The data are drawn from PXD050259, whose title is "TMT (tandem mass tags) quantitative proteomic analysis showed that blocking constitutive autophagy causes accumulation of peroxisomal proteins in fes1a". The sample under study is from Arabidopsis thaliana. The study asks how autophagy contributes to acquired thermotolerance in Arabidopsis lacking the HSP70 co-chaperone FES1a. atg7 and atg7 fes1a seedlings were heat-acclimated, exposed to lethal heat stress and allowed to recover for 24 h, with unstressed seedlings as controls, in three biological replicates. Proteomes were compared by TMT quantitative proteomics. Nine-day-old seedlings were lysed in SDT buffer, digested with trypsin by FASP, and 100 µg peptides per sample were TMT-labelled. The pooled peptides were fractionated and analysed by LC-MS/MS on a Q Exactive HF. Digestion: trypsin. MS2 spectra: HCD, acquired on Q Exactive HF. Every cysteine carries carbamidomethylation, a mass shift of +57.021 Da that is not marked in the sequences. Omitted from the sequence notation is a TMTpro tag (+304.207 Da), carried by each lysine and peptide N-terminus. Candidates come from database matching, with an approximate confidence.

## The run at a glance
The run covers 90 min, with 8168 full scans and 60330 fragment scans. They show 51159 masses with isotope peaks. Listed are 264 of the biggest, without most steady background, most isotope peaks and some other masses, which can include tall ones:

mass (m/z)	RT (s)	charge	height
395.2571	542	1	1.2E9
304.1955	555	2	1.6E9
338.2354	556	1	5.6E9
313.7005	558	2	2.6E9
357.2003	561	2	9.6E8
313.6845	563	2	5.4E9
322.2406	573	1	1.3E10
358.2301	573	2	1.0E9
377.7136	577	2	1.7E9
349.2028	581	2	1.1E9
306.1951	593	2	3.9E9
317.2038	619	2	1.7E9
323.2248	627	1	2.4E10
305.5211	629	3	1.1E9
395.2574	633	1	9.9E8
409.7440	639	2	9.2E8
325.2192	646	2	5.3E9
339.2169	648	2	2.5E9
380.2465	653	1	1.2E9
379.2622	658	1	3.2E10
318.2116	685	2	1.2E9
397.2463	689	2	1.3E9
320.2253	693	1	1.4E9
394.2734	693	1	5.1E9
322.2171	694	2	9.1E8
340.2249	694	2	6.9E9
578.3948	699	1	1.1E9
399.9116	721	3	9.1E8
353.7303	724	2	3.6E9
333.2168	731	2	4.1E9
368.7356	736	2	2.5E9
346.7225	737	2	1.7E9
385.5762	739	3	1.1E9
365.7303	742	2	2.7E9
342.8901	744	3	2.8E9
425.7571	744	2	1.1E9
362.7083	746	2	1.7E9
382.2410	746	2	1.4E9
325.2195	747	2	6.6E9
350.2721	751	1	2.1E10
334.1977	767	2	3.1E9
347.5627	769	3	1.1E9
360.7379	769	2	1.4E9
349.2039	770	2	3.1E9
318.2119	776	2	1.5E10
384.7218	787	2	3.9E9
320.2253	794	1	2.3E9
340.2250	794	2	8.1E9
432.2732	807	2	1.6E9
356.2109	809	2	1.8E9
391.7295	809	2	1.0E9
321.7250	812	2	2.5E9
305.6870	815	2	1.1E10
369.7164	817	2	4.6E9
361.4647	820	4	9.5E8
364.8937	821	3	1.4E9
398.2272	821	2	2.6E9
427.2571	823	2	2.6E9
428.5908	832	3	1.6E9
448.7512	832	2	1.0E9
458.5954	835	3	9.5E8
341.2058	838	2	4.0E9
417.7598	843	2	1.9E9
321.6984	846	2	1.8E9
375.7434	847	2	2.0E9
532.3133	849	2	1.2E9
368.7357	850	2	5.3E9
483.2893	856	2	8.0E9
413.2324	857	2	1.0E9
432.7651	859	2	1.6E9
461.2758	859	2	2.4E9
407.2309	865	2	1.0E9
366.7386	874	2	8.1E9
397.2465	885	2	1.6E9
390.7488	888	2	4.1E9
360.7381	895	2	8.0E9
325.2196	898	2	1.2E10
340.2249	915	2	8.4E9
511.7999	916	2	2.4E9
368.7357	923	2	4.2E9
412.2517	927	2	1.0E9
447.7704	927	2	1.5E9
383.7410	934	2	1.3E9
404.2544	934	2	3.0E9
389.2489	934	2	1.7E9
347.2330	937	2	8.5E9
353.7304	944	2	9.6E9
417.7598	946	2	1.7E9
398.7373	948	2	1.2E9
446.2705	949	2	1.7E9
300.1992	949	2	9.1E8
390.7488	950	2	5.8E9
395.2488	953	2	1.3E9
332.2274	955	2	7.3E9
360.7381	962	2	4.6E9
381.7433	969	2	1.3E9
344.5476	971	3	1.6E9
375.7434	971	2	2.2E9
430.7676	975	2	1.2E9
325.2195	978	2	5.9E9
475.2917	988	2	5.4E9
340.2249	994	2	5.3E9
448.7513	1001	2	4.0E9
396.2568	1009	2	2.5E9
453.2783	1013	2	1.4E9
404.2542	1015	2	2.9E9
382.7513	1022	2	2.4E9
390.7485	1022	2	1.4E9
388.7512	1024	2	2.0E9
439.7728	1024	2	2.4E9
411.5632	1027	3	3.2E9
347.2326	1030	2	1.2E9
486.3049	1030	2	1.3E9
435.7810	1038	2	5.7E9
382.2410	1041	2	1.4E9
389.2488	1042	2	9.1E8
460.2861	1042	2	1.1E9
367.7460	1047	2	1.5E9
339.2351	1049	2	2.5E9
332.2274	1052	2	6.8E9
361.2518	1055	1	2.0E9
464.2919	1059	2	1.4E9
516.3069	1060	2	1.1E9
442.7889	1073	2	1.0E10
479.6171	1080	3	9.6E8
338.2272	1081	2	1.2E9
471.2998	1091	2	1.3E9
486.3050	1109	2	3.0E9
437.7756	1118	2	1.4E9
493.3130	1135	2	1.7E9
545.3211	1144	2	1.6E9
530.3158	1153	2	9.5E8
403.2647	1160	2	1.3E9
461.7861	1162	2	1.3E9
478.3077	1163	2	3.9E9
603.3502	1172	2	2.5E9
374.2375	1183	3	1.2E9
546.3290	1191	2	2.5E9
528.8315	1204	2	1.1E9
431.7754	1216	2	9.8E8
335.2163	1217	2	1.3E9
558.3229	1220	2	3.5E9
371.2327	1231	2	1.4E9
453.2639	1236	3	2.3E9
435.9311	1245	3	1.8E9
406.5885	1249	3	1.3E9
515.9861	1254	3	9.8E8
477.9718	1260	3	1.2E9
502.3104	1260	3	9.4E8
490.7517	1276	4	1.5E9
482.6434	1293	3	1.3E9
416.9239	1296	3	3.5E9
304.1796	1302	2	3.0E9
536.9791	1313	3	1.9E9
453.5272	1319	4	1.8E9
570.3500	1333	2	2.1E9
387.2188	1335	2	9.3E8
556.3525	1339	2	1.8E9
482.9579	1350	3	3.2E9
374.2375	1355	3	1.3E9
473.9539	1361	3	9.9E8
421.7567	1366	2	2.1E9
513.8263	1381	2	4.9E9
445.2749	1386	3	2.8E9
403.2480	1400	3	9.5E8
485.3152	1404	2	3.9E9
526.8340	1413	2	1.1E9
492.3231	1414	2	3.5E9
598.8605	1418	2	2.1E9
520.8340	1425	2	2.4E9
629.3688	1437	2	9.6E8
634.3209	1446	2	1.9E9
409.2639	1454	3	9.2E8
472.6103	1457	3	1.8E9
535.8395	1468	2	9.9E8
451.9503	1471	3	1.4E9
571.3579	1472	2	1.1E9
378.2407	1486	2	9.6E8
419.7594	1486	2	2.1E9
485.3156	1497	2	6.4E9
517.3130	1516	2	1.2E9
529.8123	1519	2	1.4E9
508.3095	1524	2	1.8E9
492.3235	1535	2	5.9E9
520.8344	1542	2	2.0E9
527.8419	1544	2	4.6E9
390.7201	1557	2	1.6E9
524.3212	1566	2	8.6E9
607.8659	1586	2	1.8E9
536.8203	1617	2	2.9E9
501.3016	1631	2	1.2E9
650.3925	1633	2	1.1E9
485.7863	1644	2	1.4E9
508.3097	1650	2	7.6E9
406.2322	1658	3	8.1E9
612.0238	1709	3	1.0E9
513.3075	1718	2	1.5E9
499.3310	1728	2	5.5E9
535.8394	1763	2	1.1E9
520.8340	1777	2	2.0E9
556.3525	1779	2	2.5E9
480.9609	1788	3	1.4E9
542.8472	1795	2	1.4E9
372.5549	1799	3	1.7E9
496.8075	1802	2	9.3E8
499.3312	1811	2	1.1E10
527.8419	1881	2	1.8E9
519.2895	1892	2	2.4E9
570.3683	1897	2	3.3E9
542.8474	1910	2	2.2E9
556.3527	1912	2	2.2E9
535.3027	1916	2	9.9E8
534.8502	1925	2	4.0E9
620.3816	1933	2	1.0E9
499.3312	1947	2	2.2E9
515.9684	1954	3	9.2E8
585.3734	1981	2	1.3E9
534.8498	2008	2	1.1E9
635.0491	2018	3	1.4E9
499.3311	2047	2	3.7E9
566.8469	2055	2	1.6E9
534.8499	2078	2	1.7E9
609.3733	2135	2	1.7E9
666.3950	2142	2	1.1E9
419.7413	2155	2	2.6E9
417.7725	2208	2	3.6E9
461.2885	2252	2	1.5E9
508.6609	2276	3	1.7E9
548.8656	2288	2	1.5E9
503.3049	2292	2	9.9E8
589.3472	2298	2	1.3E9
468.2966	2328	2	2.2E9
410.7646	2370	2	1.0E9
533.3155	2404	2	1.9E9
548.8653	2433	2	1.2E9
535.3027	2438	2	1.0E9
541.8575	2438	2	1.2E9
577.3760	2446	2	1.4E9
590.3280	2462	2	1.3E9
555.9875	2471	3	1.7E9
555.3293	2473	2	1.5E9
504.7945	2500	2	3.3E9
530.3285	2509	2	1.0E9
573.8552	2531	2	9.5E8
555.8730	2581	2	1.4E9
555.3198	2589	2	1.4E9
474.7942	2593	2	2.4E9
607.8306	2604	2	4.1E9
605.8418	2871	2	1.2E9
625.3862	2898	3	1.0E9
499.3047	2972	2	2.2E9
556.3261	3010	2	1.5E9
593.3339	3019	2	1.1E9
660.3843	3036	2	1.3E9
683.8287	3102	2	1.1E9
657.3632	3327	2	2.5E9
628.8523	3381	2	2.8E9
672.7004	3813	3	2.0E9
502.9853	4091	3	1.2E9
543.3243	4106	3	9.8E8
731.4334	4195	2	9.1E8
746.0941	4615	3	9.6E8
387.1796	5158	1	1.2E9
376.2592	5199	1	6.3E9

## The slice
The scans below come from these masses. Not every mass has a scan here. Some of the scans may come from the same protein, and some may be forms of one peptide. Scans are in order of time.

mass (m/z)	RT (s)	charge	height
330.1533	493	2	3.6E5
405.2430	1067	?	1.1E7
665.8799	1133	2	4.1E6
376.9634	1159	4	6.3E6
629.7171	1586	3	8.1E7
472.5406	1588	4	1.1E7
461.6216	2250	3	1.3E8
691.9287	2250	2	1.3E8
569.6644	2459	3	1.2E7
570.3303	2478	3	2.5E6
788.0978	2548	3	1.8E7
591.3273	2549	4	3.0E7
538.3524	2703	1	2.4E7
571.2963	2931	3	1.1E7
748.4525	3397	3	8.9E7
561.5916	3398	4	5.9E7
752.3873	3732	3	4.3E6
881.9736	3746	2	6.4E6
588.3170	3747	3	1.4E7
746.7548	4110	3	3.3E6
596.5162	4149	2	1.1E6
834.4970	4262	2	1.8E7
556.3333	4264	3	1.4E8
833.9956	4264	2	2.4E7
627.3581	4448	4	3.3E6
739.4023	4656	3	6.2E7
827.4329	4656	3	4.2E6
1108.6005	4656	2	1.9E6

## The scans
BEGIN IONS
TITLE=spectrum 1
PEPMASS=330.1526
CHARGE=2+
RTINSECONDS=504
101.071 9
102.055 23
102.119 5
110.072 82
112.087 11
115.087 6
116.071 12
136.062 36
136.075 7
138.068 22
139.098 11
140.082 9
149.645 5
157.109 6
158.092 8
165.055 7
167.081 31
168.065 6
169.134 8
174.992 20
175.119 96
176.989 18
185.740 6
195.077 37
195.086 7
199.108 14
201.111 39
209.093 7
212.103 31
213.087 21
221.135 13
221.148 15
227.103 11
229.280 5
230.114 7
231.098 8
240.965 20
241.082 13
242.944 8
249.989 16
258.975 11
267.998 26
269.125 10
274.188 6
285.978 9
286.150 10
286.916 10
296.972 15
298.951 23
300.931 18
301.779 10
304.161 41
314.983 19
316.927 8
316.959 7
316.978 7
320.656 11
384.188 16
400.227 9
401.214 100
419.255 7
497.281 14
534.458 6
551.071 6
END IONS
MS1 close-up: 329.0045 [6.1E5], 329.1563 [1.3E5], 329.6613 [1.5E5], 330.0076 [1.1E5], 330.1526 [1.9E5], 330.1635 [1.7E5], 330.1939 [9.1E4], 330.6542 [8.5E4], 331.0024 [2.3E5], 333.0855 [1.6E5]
Candidate sequences: no confident match

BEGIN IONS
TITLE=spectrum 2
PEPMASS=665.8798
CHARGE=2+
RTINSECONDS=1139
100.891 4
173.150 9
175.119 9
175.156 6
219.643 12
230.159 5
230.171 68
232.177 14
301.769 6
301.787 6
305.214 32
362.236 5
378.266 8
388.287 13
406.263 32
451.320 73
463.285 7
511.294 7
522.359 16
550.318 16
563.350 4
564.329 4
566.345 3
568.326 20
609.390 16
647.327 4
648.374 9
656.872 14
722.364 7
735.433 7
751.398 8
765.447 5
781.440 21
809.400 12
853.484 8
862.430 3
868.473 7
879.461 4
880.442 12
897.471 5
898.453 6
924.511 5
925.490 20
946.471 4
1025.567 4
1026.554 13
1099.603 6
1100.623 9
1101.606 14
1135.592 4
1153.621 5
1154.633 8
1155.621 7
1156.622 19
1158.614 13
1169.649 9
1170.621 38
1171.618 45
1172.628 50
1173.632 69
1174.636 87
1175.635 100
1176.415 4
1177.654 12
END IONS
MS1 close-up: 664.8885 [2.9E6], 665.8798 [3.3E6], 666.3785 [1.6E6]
Candidate sequences: {"TGSN[Deamidated]GSAK": "95%"}
Peak annotations:
305.21 → cleaved tag
378.27 → a1
406.26 → b1
451.32 → y1
463.29 → b2
522.36 → y2
550.32 → b3
609.39 → y3
647.33 → b4-18
656.87 → prec-18^2+
722.36 → b5
781.44 → y5
809.40 → b6
862.43 → b7-18
868.47 → y6
880.44 → b7
925.49 → y7

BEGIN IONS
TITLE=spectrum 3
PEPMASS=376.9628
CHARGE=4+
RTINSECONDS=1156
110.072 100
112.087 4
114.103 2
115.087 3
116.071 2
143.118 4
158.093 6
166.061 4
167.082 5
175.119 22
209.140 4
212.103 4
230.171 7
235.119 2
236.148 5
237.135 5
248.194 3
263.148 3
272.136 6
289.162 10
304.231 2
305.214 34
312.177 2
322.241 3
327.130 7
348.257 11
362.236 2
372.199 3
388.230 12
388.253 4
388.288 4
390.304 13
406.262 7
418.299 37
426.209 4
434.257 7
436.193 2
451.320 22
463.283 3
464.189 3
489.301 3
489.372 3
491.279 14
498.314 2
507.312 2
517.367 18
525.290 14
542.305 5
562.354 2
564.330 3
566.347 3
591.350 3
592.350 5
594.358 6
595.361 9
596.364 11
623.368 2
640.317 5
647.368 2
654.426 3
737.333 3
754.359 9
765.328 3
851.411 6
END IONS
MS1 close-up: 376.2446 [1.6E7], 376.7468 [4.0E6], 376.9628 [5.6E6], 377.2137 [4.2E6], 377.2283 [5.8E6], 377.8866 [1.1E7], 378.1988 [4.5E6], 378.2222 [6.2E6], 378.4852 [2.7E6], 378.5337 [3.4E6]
Candidate sequences: {"IVHPNDHVNR": "99%"}
Peak annotations:
110.07 → imm H
112.09 → imm R-17
158.09 → y1-17
175.12 → y1
209.14 → int(VH-28)
212.10 → int(PN)
235.12 → int(HP)
237.14 → int(VH)
263.15 → y4^2+
272.14 → y2-17
289.16 → y2
305.21 → cleaved tag
327.13 → int(PND)
388.23 → y3
390.30 → a1
418.30 → b1
426.21 → y7^2+
464.19 → int(HPND)
489.37 → a2
517.37 → b2
525.29 → y4
640.32 → y5
654.43 → b3
737.33 → y6-17
754.36 → y6
851.41 → y7

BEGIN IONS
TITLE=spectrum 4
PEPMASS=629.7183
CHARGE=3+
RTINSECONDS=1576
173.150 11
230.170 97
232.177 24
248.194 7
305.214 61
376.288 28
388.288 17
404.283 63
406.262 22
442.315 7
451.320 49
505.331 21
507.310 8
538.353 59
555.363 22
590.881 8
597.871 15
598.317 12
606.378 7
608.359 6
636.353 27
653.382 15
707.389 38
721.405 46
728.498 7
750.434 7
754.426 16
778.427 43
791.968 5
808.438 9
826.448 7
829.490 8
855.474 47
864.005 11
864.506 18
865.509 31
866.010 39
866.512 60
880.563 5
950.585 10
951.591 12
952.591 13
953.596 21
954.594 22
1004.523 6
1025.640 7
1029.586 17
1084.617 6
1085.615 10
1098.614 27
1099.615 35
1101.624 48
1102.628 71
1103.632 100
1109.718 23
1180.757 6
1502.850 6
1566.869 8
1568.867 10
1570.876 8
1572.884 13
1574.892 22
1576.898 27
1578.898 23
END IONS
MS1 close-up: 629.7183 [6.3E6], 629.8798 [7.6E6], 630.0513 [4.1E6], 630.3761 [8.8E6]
Candidate sequences: {"TTEAAPEKK": "99%"}
Peak annotations:
305.21 → cleaved tag
406.26 → b1
442.32 → y2^2+
451.32 → y1
507.31 → b2
555.36 → y4^2+
590.88 → y5^2+
608.36 → a3
636.35 → b3
707.39 → b4
750.43 → a5
778.43 → b5
1004.52 → b7
1109.72 → y4
1180.76 → y5

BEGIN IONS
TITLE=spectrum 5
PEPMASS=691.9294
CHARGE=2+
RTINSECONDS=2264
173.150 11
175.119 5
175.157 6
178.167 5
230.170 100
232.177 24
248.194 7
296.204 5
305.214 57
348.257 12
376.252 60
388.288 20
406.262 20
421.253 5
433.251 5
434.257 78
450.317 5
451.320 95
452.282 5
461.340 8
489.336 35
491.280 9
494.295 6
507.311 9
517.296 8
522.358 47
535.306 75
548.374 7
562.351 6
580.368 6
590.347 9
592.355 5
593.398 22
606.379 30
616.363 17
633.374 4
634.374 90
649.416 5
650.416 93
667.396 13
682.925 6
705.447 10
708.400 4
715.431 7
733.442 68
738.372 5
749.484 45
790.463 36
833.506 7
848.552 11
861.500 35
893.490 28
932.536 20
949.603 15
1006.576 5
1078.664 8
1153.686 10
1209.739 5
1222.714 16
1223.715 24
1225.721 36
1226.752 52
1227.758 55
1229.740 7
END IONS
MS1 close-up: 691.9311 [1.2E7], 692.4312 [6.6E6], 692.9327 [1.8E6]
Candidate sequences: {"ETVVGAAK": "99%"}
Peak annotations:
305.21 → cleaved tag
406.26 → a1
434.26 → b1
451.32 → y1
507.31 → a2
517.30 → b2-18
522.36 → y2
535.31 → b2
593.40 → y3
606.38 → a3
616.36 → b3-18
634.37 → b3
650.42 → y4
682.93 → prec-18^2+
705.45 → a4
715.43 → b4-18
733.44 → b4
749.48 → y5
790.46 → b5
833.51 → a6
848.55 → y6
861.50 → b6
932.54 → b7
949.60 → y7

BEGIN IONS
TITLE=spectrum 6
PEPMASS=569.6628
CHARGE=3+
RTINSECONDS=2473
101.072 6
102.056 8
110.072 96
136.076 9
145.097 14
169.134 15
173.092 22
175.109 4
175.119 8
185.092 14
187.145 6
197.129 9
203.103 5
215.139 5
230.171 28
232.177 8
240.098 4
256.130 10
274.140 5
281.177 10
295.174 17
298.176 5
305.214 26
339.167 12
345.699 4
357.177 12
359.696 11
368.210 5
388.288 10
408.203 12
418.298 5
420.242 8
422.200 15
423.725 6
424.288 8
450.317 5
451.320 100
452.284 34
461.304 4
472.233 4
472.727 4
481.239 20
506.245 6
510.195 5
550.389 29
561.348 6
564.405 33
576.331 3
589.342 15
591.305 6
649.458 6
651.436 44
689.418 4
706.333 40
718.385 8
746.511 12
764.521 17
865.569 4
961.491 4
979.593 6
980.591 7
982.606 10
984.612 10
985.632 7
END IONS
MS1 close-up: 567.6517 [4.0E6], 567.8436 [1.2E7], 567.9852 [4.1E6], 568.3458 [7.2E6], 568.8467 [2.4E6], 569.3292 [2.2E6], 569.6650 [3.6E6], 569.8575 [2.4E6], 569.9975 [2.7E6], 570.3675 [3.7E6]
Candidate sequences: {"FHEQDPVVK": "99%"}
Peak annotations:
101.07 → imm Q
102.06 → imm E
110.07 → imm H
169.13 → int(PV-28)
197.13 → int(PV)
295.17 → b2^2+
305.21 → cleaved tag
359.70 → b3^2+
423.73 → b4^2+
424.29 → a1
451.32 → y1
452.28 → b1
472.23 → b5-18^2+
472.73 → b5-17^2+
481.24 → b5^2+
510.20 → int(HEQD)
550.39 → y2
561.35 → a2
589.34 → b2
649.46 → y3
718.39 → b3
746.51 → y4

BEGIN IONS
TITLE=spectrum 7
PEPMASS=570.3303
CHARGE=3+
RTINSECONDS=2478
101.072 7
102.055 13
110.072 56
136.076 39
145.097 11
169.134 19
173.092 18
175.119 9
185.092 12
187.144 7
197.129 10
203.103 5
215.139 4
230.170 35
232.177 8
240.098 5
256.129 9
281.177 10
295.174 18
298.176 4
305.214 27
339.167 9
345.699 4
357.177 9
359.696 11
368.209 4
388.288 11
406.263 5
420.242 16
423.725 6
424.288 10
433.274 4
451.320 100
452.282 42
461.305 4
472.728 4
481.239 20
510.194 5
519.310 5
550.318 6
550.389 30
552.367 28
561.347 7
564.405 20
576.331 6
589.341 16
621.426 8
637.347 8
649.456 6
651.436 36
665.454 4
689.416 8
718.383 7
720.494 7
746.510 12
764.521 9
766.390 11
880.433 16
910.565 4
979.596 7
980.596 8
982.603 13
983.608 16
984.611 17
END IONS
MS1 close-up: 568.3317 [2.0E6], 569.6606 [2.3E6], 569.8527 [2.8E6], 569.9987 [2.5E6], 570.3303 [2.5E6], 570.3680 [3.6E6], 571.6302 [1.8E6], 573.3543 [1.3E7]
Candidate sequences: {"FHEQDPVVK isolated at M+2": "99%"}
Peak annotations:
101.07 → imm Q
102.06 → imm E
110.07 → imm H
295.17 → b2^2+
305.21 → cleaved tag
359.70 → b3^2+
423.73 → b4^2+
424.29 → a1
451.32 → y1
452.28 → b1
472.73 → b5-17^2+
481.24 → b5^2+
510.19 → int(HEQD)
550.39 → y2
561.35 → a2
589.34 → b2
649.46 → y3
718.38 → b3
746.51 → y4

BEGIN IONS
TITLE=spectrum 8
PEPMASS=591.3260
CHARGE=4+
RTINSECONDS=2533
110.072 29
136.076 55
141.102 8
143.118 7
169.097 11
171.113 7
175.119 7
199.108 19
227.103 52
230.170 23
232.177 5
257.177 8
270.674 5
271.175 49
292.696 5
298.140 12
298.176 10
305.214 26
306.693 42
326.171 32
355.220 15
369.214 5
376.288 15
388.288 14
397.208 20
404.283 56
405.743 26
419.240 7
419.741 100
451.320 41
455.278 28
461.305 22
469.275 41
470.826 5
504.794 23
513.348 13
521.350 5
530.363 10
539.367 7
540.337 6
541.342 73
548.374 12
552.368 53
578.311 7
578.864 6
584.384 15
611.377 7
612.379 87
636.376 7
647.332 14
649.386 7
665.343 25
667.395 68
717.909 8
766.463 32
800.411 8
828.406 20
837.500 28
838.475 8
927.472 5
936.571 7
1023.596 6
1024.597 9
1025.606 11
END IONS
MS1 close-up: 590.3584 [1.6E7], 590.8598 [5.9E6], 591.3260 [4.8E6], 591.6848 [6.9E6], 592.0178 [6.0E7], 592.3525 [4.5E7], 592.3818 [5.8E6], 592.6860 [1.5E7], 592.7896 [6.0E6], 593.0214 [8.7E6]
Candidate sequences: {"SEGSYVYDDTGKK isolated at M+1": "90%"}
Peak annotations:
136.08 → imm Y
305.21 → cleaved tag
451.32 → y1
470.83 → y3^2+
521.35 → y4^2+
578.31 → b3
578.86 → y5^2+
636.38 → y6^2+
647.33 → b4-18
665.34 → b4
717.91 → y7^2+
800.41 → a5
828.41 → b5
927.47 → b6

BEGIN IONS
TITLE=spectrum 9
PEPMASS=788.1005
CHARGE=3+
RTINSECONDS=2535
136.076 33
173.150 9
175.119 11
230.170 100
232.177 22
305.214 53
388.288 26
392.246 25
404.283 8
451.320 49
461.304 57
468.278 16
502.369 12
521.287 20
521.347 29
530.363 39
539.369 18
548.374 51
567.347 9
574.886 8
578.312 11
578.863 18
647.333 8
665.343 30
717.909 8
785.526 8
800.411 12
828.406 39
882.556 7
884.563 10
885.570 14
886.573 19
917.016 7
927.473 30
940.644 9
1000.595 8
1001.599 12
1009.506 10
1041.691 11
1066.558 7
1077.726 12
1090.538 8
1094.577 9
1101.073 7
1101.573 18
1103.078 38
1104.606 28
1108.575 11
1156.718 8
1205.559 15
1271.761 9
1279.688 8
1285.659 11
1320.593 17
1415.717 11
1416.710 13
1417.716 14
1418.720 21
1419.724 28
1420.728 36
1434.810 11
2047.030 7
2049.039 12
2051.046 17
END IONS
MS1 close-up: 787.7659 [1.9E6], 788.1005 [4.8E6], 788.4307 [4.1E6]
Candidate sequences: {"SEGSYVYDDTGKK isolated at M+1": "99%"}
Peak annotations:
136.08 → imm Y
305.21 → cleaved tag
392.25 → b1
451.32 → y1
521.29 → b2
521.35 → y4^2+
578.31 → b3
578.86 → y5^2+
647.33 → b4-18
665.34 → b4
717.91 → y7^2+
800.41 → a5
828.41 → b5
927.47 → b6
940.64 → y3
1041.69 → y4
1090.54 → b7
1156.72 → y5
1205.56 → b8
1320.59 → b9
1434.81 → y7

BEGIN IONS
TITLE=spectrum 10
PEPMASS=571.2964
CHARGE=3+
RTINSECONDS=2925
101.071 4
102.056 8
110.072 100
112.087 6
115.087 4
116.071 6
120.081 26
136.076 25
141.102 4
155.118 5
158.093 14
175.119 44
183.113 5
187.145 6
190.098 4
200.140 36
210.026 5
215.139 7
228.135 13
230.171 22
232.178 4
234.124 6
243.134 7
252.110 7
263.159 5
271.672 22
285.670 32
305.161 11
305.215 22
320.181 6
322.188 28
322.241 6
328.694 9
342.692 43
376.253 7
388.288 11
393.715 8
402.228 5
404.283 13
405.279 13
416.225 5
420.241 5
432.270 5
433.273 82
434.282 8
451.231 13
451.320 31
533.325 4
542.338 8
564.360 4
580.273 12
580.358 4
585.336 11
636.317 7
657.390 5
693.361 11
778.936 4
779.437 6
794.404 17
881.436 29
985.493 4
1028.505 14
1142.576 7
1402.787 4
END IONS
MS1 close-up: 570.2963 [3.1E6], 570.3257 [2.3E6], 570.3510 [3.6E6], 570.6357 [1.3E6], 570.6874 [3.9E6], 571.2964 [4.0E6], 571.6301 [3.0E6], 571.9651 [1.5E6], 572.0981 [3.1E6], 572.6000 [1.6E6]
Candidate sequences: {"QHNFSTIEEFR": "99%"}
Peak annotations:
101.07 → imm Q
102.06 → imm E
110.07 → imm H
112.09 → imm R-17
120.08 → imm F
158.09 → y1-17
175.12 → y1
187.15 → int(TI-28)
215.14 → int(TI)
243.13 → int(IE)
252.11 → int(HN)
285.67 → b2^2+
305.16 → y2-17
305.22 → cleaved tag
322.19 → y2
342.69 → b3^2+
405.28 → a1
416.23 → b4^2+
433.27 → b1
451.23 → y3
542.34 → a2
580.27 → y4
693.36 → y5
794.40 → y6
881.44 → y7
1028.51 → y8

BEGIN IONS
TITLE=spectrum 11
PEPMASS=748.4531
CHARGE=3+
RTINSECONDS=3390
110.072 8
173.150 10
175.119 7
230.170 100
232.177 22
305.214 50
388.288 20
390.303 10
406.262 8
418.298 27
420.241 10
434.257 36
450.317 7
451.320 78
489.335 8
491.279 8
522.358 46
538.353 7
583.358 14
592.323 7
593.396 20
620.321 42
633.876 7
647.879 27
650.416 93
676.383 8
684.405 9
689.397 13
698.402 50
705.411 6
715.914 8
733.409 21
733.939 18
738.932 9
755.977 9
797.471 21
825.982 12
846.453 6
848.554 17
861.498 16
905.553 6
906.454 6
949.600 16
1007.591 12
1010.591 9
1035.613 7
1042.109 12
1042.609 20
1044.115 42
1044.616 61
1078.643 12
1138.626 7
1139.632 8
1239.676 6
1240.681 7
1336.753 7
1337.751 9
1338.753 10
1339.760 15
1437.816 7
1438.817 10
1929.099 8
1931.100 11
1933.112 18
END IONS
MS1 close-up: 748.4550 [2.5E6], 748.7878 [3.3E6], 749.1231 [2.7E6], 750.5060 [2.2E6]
Against scan 5, the neutral mass is about 860.49 Da heavier. The peaks in common include scan 5's b1, y1, y2, y3, y4, y6 and y7.
Candidate sequences: {"EGEIKETVVGAAK": "99%"}
Peak annotations:
305.21 → cleaved tag
406.26 → a1
434.26 → b1
451.32 → y1
491.28 → b2
522.36 → y2
583.36 → b5^2+
592.32 → a3
593.40 → y3
620.32 → b3
647.88 → b6^2+
650.42 → y4
689.40 → b7-18^2+
698.40 → b7^2+
705.41 → a4
733.41 → b4
738.93 → b8-18^2+
755.98 → y9^2+
797.47 → b9^2+
825.98 → b10^2+
848.55 → y6
861.50 → b11^2+
905.55 → y12^2+
949.60 → y7
1078.64 → y8

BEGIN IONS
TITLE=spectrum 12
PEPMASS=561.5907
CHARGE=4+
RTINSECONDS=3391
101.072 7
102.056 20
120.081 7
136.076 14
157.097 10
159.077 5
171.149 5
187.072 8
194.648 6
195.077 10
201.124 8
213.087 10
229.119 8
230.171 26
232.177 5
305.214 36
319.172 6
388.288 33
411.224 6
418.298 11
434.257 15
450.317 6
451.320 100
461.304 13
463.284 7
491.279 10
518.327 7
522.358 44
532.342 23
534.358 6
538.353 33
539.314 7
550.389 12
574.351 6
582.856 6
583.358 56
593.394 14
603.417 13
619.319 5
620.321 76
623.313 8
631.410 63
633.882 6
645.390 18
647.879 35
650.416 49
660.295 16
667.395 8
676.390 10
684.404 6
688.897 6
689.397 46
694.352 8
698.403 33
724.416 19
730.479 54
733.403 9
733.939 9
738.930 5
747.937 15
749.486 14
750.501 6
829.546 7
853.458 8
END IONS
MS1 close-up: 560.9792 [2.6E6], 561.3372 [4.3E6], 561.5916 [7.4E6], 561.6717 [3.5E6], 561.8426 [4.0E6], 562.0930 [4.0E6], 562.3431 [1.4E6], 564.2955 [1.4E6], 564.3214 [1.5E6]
Same neutral mass as scan 11, in a different charge state and at about the same time. The peaks in common include scan 11's b4, b5^2+, b6^2+, b7^2+, y1, y2, y3 and y4.
Candidate sequences: {"EGEIKETVVGAAK": "99%"}
Peak annotations:
102.06 → imm E
157.10 → int(VG)
159.08 → int(GE-28)
187.07 → int(GE)
201.12 → int(TV)
305.21 → cleaved tag
434.26 → b1
451.32 → y1
463.28 → a2
491.28 → b2
522.36 → y2
574.35 → b5-18^2+
583.36 → b5^2+
593.39 → y3
620.32 → b3
647.88 → b6^2+
650.42 → y4
689.40 → b7-18^2+
698.40 → b7^2+
733.40 → b4
738.93 → b8-18^2+
747.94 → b8^2+
749.49 → y5
Apparently also in the isolation window: LGGVVVEGESK, charge 3, m/z 561.34; its peaks: b3 532.34, y2 538.35, b4 631.41, y3 667.40, y4 724.42, b5 730.48, b6 829.55, y5 853.46

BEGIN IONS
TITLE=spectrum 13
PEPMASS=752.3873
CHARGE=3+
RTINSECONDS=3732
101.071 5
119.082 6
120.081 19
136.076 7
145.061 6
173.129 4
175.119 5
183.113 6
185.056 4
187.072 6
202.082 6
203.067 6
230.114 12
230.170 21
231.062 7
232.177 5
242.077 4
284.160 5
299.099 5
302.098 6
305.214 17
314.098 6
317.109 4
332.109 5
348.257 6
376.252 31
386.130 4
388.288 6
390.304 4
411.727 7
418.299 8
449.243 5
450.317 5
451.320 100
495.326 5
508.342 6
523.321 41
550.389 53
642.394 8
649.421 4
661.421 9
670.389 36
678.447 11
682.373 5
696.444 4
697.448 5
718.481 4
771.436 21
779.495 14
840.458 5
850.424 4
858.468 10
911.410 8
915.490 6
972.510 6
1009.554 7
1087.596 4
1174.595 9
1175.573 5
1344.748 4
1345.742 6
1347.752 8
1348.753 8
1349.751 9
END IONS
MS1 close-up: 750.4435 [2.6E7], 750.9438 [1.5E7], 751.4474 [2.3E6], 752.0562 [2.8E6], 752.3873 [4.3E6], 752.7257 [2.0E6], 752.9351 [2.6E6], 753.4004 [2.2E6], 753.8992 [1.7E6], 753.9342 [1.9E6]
Candidate sequences: {"AFFTSGGSDAN[Deamidated]DTQVK isolated at M+1": "90%"}
Peak annotations:
101.07 → imm Q
120.08 → imm F
145.06 → int(SG)
185.06 → int(SD-18)
187.07 → int(DA)
202.08 → int(SGG)
203.07 → int(SD)
230.11 → int(TQ)
231.06 → int(N[Deamidated]D)
302.10 → int(DAN[Deamidated])
305.21 → cleaved tag
314.10 → int(N[Deamidated]DT-18)
317.11 → int(GGSD)
332.11 → int(N[Deamidated]DT)
348.26 → a1
376.25 → b1
451.32 → y1
495.33 → a2
523.32 → b2
550.39 → y2
642.39 → a3
661.42 → y3-17
670.39 → b3
678.45 → y3
771.44 → b4
779.50 → y4
840.46 → b5-18
858.47 → b5
915.49 → b6
972.51 → b7
1009.55 → y6

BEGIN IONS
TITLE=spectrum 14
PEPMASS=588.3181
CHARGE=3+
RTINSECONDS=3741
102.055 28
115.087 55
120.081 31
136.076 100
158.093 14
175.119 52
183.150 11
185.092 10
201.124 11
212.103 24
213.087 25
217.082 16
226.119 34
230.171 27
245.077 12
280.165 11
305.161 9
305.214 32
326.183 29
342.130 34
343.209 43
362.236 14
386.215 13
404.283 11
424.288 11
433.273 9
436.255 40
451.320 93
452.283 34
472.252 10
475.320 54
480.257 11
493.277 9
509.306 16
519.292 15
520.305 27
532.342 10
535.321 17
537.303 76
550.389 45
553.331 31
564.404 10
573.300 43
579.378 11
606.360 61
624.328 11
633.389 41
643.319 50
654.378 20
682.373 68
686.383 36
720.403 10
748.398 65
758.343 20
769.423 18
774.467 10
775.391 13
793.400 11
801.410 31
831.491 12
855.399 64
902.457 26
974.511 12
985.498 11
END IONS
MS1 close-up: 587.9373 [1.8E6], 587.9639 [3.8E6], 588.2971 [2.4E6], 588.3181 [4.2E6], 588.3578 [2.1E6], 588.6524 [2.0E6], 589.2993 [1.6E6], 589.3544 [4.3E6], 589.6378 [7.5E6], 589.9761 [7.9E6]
Candidate sequences: {"MTPNITDITEPAR": "99%"}
Peak annotations:
102.06 → imm E
158.09 → y1-17
175.12 → y1
305.21 → cleaved tag
326.18 → y3-17
343.21 → y3
436.26 → b1
472.25 → y4
509.31 → a2
519.29 → b2-18
537.30 → b2
573.30 → y5
606.36 → a3
686.38 → y6
720.40 → a4
748.40 → b4
801.41 → y7
902.46 → y8
Apparently also in the isolation window: FTEPQPDYSAFR, charge 3, m/z 587.96; its peaks: y4 480.26, b2 553.33, y5 643.32, b3 682.37, y6 758.34, y7 855.40

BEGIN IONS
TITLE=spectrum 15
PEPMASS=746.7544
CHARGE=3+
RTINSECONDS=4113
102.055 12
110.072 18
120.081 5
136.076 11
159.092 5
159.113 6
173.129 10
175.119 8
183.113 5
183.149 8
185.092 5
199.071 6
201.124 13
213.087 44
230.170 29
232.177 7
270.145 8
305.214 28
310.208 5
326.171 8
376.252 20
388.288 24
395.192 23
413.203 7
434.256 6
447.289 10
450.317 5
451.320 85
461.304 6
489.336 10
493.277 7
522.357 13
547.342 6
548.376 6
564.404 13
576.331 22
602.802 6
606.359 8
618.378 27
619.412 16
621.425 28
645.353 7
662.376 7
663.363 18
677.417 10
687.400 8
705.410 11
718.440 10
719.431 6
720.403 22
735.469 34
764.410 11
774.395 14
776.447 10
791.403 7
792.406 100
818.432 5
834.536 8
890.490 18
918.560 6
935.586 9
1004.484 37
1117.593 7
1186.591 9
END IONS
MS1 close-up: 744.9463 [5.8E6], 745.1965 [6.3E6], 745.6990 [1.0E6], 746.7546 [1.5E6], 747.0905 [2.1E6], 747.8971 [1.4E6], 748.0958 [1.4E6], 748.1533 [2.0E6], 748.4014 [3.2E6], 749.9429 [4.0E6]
Candidate sequences: {"AAESEPDLSVTVNGLK": "99%"}
Peak annotations:
102.06 → imm E
173.13 → int(LS-28)
183.11 → int(LS-18)
185.09 → int(PD-28)
201.12 → int(LS)
213.09 → int(PD)
305.21 → cleaved tag
326.17 → int(PDL)
376.25 → b1
413.20 → int(PDLS)
447.29 → b2
451.32 → y1
564.40 → y2
576.33 → b3
621.43 → y3
645.35 → b4-18
663.36 → b4
718.44 → y4-17
735.47 → y4
764.41 → a5
774.40 → b5-18
792.41 → b5
834.54 → y5
918.56 → y6-17
935.59 → y6
1004.48 → b7
1186.59 → b9-18

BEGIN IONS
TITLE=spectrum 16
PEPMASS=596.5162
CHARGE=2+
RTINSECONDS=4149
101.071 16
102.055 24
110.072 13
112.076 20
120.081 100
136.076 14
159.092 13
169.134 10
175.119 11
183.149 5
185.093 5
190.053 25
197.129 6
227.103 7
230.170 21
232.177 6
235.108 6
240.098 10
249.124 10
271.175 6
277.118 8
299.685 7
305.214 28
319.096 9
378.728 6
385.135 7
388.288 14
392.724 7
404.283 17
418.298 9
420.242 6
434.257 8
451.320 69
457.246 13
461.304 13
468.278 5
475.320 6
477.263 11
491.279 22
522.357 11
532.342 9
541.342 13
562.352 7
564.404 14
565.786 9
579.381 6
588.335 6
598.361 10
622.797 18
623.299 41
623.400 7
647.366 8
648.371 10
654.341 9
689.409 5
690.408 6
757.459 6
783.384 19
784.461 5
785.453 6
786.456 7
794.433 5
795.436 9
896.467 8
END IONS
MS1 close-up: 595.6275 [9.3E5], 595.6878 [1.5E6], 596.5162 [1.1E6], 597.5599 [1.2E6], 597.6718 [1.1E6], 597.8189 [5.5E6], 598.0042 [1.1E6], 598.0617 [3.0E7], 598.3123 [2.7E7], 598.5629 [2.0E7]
Candidate sequences: unassigned

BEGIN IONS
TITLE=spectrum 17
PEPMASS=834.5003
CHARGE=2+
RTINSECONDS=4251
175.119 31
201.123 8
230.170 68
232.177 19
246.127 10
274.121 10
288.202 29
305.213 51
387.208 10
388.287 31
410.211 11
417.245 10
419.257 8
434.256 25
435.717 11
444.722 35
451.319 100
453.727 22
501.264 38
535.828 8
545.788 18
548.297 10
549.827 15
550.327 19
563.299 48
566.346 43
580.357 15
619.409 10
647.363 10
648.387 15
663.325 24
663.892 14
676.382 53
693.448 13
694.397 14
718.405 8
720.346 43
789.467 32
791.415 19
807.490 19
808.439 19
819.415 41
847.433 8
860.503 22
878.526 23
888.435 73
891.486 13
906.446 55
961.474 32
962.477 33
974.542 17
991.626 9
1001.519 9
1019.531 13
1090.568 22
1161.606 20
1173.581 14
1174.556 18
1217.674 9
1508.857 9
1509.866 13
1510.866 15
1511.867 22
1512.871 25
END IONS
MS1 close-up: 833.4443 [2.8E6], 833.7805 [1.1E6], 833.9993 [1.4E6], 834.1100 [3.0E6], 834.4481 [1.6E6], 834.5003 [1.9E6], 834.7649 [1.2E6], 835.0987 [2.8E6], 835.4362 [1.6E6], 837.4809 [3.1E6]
Candidate sequences: {"EEIIANLEK isolated at M+1": "99%"}
Peak annotations:
305.21 → cleaved tag
434.26 → b1
451.32 → y1
563.30 → b2
580.36 → y2
648.39 → a3
676.38 → b3
693.45 → y3
789.47 → b4
807.49 → y4
860.50 → b5
878.53 → y5
974.54 → b6

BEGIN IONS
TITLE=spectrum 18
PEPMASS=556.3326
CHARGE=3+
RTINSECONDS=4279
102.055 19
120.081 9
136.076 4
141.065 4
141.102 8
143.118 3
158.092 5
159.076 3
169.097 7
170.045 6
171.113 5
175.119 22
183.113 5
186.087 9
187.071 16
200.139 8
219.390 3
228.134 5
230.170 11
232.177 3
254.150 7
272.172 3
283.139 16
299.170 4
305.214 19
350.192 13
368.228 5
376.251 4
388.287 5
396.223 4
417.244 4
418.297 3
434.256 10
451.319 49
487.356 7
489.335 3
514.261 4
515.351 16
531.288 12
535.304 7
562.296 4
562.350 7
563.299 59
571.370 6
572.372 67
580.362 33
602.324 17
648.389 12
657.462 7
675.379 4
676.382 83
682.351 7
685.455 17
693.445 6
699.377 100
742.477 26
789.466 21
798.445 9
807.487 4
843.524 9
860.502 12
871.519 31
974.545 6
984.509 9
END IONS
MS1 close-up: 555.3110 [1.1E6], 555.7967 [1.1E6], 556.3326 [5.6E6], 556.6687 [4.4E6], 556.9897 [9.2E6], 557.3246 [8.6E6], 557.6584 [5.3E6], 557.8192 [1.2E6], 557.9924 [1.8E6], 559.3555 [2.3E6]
Candidate sequences: {"EEIIANLEK": "99%"}
Peak annotations:
102.06 → imm E
299.17 → int(IAN)
305.21 → cleaved tag
434.26 → b1
451.32 → y1
535.30 → a2
562.35 → y2-18
563.30 → b2
580.36 → y2
648.39 → a3
676.38 → b3
693.45 → y3
789.47 → b4
807.49 → y4
860.50 → b5
974.55 → b6

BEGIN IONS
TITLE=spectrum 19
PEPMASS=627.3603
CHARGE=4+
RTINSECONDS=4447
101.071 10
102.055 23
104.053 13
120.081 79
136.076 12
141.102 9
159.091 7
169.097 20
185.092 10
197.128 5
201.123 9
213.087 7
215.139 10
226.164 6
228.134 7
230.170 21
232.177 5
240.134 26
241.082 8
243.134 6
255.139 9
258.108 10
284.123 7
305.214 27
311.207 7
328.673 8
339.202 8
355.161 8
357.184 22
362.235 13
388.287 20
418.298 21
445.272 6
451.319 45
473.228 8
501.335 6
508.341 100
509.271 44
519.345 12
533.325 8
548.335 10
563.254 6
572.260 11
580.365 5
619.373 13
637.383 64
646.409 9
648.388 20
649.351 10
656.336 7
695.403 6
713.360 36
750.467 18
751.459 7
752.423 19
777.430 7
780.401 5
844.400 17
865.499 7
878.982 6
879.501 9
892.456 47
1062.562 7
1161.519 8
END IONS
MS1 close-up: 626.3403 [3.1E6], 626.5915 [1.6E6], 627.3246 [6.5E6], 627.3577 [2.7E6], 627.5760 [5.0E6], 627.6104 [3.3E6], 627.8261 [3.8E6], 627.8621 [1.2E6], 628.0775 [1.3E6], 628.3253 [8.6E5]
Candidate sequences: {"LTEEDLGFKDLEGK": "99%"}
Peak annotations:
102.06 → imm E
120.08 → imm F
215.14 → int(LE-28)
226.16 → y1^2+
243.13 → int(LE)
305.21 → cleaved tag
418.30 → b1
451.32 → y1
501.34 → b2-18
508.34 → y2
519.35 → b2
548.34 → int(KD)
619.37 → y3-18
637.38 → y3
648.39 → b3
695.40 → int(FKD)
750.47 → y4
752.42 → int(GFKD)
777.43 → b4
865.50 → y5
878.98 → b10^2+
892.46 → b5
1062.56 → b7

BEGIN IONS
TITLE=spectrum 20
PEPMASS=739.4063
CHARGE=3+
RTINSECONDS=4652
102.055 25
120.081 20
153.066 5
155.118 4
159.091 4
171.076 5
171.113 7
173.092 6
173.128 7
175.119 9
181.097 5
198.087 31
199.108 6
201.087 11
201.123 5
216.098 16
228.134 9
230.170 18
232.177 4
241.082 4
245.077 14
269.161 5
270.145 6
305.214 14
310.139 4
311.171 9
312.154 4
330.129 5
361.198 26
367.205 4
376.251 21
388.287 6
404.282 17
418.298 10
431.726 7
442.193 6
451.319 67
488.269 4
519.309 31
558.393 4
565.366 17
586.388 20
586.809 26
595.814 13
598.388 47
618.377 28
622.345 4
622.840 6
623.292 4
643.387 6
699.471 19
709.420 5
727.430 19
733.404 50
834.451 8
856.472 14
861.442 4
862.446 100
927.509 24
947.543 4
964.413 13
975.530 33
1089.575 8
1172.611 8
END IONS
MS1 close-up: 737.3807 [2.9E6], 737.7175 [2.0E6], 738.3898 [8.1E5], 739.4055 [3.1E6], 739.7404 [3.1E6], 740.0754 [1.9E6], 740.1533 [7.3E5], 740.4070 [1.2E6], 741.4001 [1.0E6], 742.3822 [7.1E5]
Candidate sequences: {"VDVDELNTVAEEFK": "99%"}
Peak annotations:
102.06 → imm E
120.08 → imm F
171.11 → int(VA)
173.09 → int(AE-28)
173.13 → int(TV-28)
198.09 → int(NT-18)
201.09 → int(AE)
201.12 → int(TV)
216.10 → int(NT)
228.13 → int(LN)
245.08 → int(DE)
305.21 → cleaved tag
330.13 → int(DVD)
404.28 → b1
451.32 → y1
519.31 → b2
598.39 → y2
618.38 → b3
709.42 → y3-18
727.43 → y3
733.40 → b4
834.45 → a5
856.47 → y4
862.45 → b5
927.51 → y5
975.53 → b6
1089.58 → b7
1172.61 → b8-18

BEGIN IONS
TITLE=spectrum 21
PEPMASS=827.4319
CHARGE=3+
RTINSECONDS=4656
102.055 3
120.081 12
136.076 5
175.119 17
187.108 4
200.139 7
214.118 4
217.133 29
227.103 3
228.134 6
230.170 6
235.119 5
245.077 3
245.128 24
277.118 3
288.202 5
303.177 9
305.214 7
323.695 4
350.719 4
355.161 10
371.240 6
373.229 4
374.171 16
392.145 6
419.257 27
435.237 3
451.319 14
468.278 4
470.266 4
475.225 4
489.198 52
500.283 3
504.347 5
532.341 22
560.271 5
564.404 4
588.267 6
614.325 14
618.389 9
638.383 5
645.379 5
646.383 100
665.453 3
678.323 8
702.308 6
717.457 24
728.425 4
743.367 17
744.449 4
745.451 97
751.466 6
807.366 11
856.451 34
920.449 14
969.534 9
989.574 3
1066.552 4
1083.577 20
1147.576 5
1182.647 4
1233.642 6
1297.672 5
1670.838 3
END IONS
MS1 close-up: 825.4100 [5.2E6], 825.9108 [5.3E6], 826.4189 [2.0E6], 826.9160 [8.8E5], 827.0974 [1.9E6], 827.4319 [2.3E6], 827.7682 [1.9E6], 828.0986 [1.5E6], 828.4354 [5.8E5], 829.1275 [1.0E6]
Candidate sequences: {"NLNVPFEDVNILENEM[Oxidation]LR isolated at M+1": "99%"}
Peak annotations:
102.06 → imm E
120.08 → imm F
175.12 → y1
200.14 → int(LN-28)
214.12 → int(NV)
217.13 → int(PF-28)
228.13 → int(LN)
245.08 → int(ED)
245.13 → int(PF)
277.12 → int(FE)
288.20 → y2
305.21 → cleaved tag
371.24 → y3-64
374.17 → int(PFE)
392.15 → int(FED)
419.26 → b1
435.24 → y3
489.20 → int(PFED)
500.28 → y4-64
504.35 → a2
532.34 → b2
588.27 → int(PFEDV)
614.33 → y5-64
618.39 → a3
646.38 → b3
678.32 → y5
702.31 → int(PFEDVN)
717.46 → a4
728.43 → b4-17
743.37 → y6-64
745.45 → b4
807.37 → y6
856.45 → y7-64
920.45 → y7
969.53 → y8-64
989.57 → b6
1083.58 → y9-64
1147.58 → y9
1182.65 → y10-64
1233.64 → b8
1297.67 → y11-64
1670.84 → y14-64

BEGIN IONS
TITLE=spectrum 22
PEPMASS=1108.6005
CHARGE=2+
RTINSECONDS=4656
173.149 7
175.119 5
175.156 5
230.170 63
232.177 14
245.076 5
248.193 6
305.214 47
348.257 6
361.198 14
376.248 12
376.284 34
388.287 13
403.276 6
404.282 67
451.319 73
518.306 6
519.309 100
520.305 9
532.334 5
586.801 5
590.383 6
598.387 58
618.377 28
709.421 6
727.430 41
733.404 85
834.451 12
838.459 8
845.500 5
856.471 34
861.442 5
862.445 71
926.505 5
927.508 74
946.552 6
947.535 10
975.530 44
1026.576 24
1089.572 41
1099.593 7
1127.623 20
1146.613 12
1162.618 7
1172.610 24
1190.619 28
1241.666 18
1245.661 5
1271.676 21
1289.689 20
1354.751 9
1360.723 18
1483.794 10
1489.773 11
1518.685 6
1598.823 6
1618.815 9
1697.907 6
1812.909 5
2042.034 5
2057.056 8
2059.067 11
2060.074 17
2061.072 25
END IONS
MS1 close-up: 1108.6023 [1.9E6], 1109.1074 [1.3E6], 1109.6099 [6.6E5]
Same neutral mass as scan 20, in a different charge state and at about the same time. Shared peaks include scan 20's b5, b6, b7, y1, y2, y3, y4 and y5.
Candidate sequences: {"VDVDELNTVAEEFK": "99%"}
Peak annotations:
245.08 → int(DE)
305.21 → cleaved tag
376.28 → a1
404.28 → b1
451.32 → y1
519.31 → b2
590.38 → a3
598.39 → y2
618.38 → b3
709.42 → y3-18
727.43 → y3
733.40 → b4
834.45 → a5
838.46 → y4-18
856.47 → y4
862.45 → b5
927.51 → y5
947.54 → a6
975.53 → b6
1026.58 → y6
1089.57 → b7
1099.59 → prec-18^2+
1127.62 → y7
1162.62 → a8
1172.61 → b8-18
1190.62 → b8
1241.67 → y8
1271.68 → b9-18
1289.69 → b9
1354.75 → y9
1360.72 → b10
1483.79 → y10
1489.77 → b11
1598.82 → y11
1618.82 → b12
1812.91 → y13

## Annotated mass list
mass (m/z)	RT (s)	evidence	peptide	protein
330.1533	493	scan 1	unknown	-
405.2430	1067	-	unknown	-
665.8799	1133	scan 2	TGSN[Deamidated]GSAK	PYD1
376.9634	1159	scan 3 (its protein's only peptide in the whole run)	IVHPNDHVNR	FUM2 (rests on one peptide)
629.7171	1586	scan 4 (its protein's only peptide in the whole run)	TTEAAPEKK	POP2 (rests on one peptide)
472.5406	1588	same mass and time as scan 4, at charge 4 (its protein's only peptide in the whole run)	TTEAAPEKK	POP2 (rests on one peptide)
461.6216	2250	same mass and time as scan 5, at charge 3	ETVVGAAK	TRX3
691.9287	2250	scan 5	ETVVGAAK	TRX3
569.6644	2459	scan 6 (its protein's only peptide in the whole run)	FHEQDPVVK	At5g43450 (rests on one peptide)
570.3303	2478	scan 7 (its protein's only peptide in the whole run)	FHEQDPVVK isolated at M+2	At5g43450 (rests on one peptide)
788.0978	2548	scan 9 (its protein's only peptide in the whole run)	SEGSYVYDDTGKK isolated at M+1	POP2 (rests on one peptide)
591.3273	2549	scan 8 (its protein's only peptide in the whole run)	SEGSYVYDDTGKK isolated at M+1	POP2 (rests on one peptide)
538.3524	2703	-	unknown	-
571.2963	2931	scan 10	QHNFSTIEEFR	PYD1
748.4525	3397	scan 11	EGEIKETVVGAAK	TRX3
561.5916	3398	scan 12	EGEIKETVVGAAK	TRX3
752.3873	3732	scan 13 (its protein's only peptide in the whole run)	AFFTSGGSDAN[Deamidated]DTQVK isolated at M+1	POP2 (rests on one peptide)
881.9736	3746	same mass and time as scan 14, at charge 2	MTPNITDITEPAR	PYD1
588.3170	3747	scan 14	MTPNITDITEPAR	PYD1
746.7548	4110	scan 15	AAESEPDLSVTVNGLK	PYD1
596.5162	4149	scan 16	unknown	-
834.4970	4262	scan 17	EEIIANLEK isolated at M+1	TRX3
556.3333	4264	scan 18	EEIIANLEK	TRX3
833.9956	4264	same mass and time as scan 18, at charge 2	EEIIANLEK	TRX3
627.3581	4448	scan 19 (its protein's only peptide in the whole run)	LTEEDLGFKDLEGK	PATL6 (rests on one peptide)
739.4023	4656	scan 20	VDVDELNTVAEEFK	TRX3
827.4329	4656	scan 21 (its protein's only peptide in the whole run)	NLNVPFEDVNILENEM[Oxidation]LR isolated at M+1	GRXS14 (rests on one peptide)
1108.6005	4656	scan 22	VDVDELNTVAEEFK	TRX3

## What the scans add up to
- Scans 2, 10, 14 and 15: 4 peptides of Dihydropyrimidine dehydrogenase (NADP(+)), chloroplastic (PYD1, Q9LVI9). These scans cover residues 45-60, 114-121, 230-242 and 364-374 of its 426 residues.
- Scans 4, 8, 9 and 13: 3 peptides of Gamma-aminobutyrate transaminase POP2, mitochondrial (POP2, Q94CE5). These scans cover residues 37-45, 76-88 and 152-167 of its 504 residues.
- Scans 5, 11, 12, 17, 18, 20 and 22: 4 peptides of Thioredoxin H3 (TRX3, Q42403). These scans cover residues 64-77 and 89-110 of its 118 residues.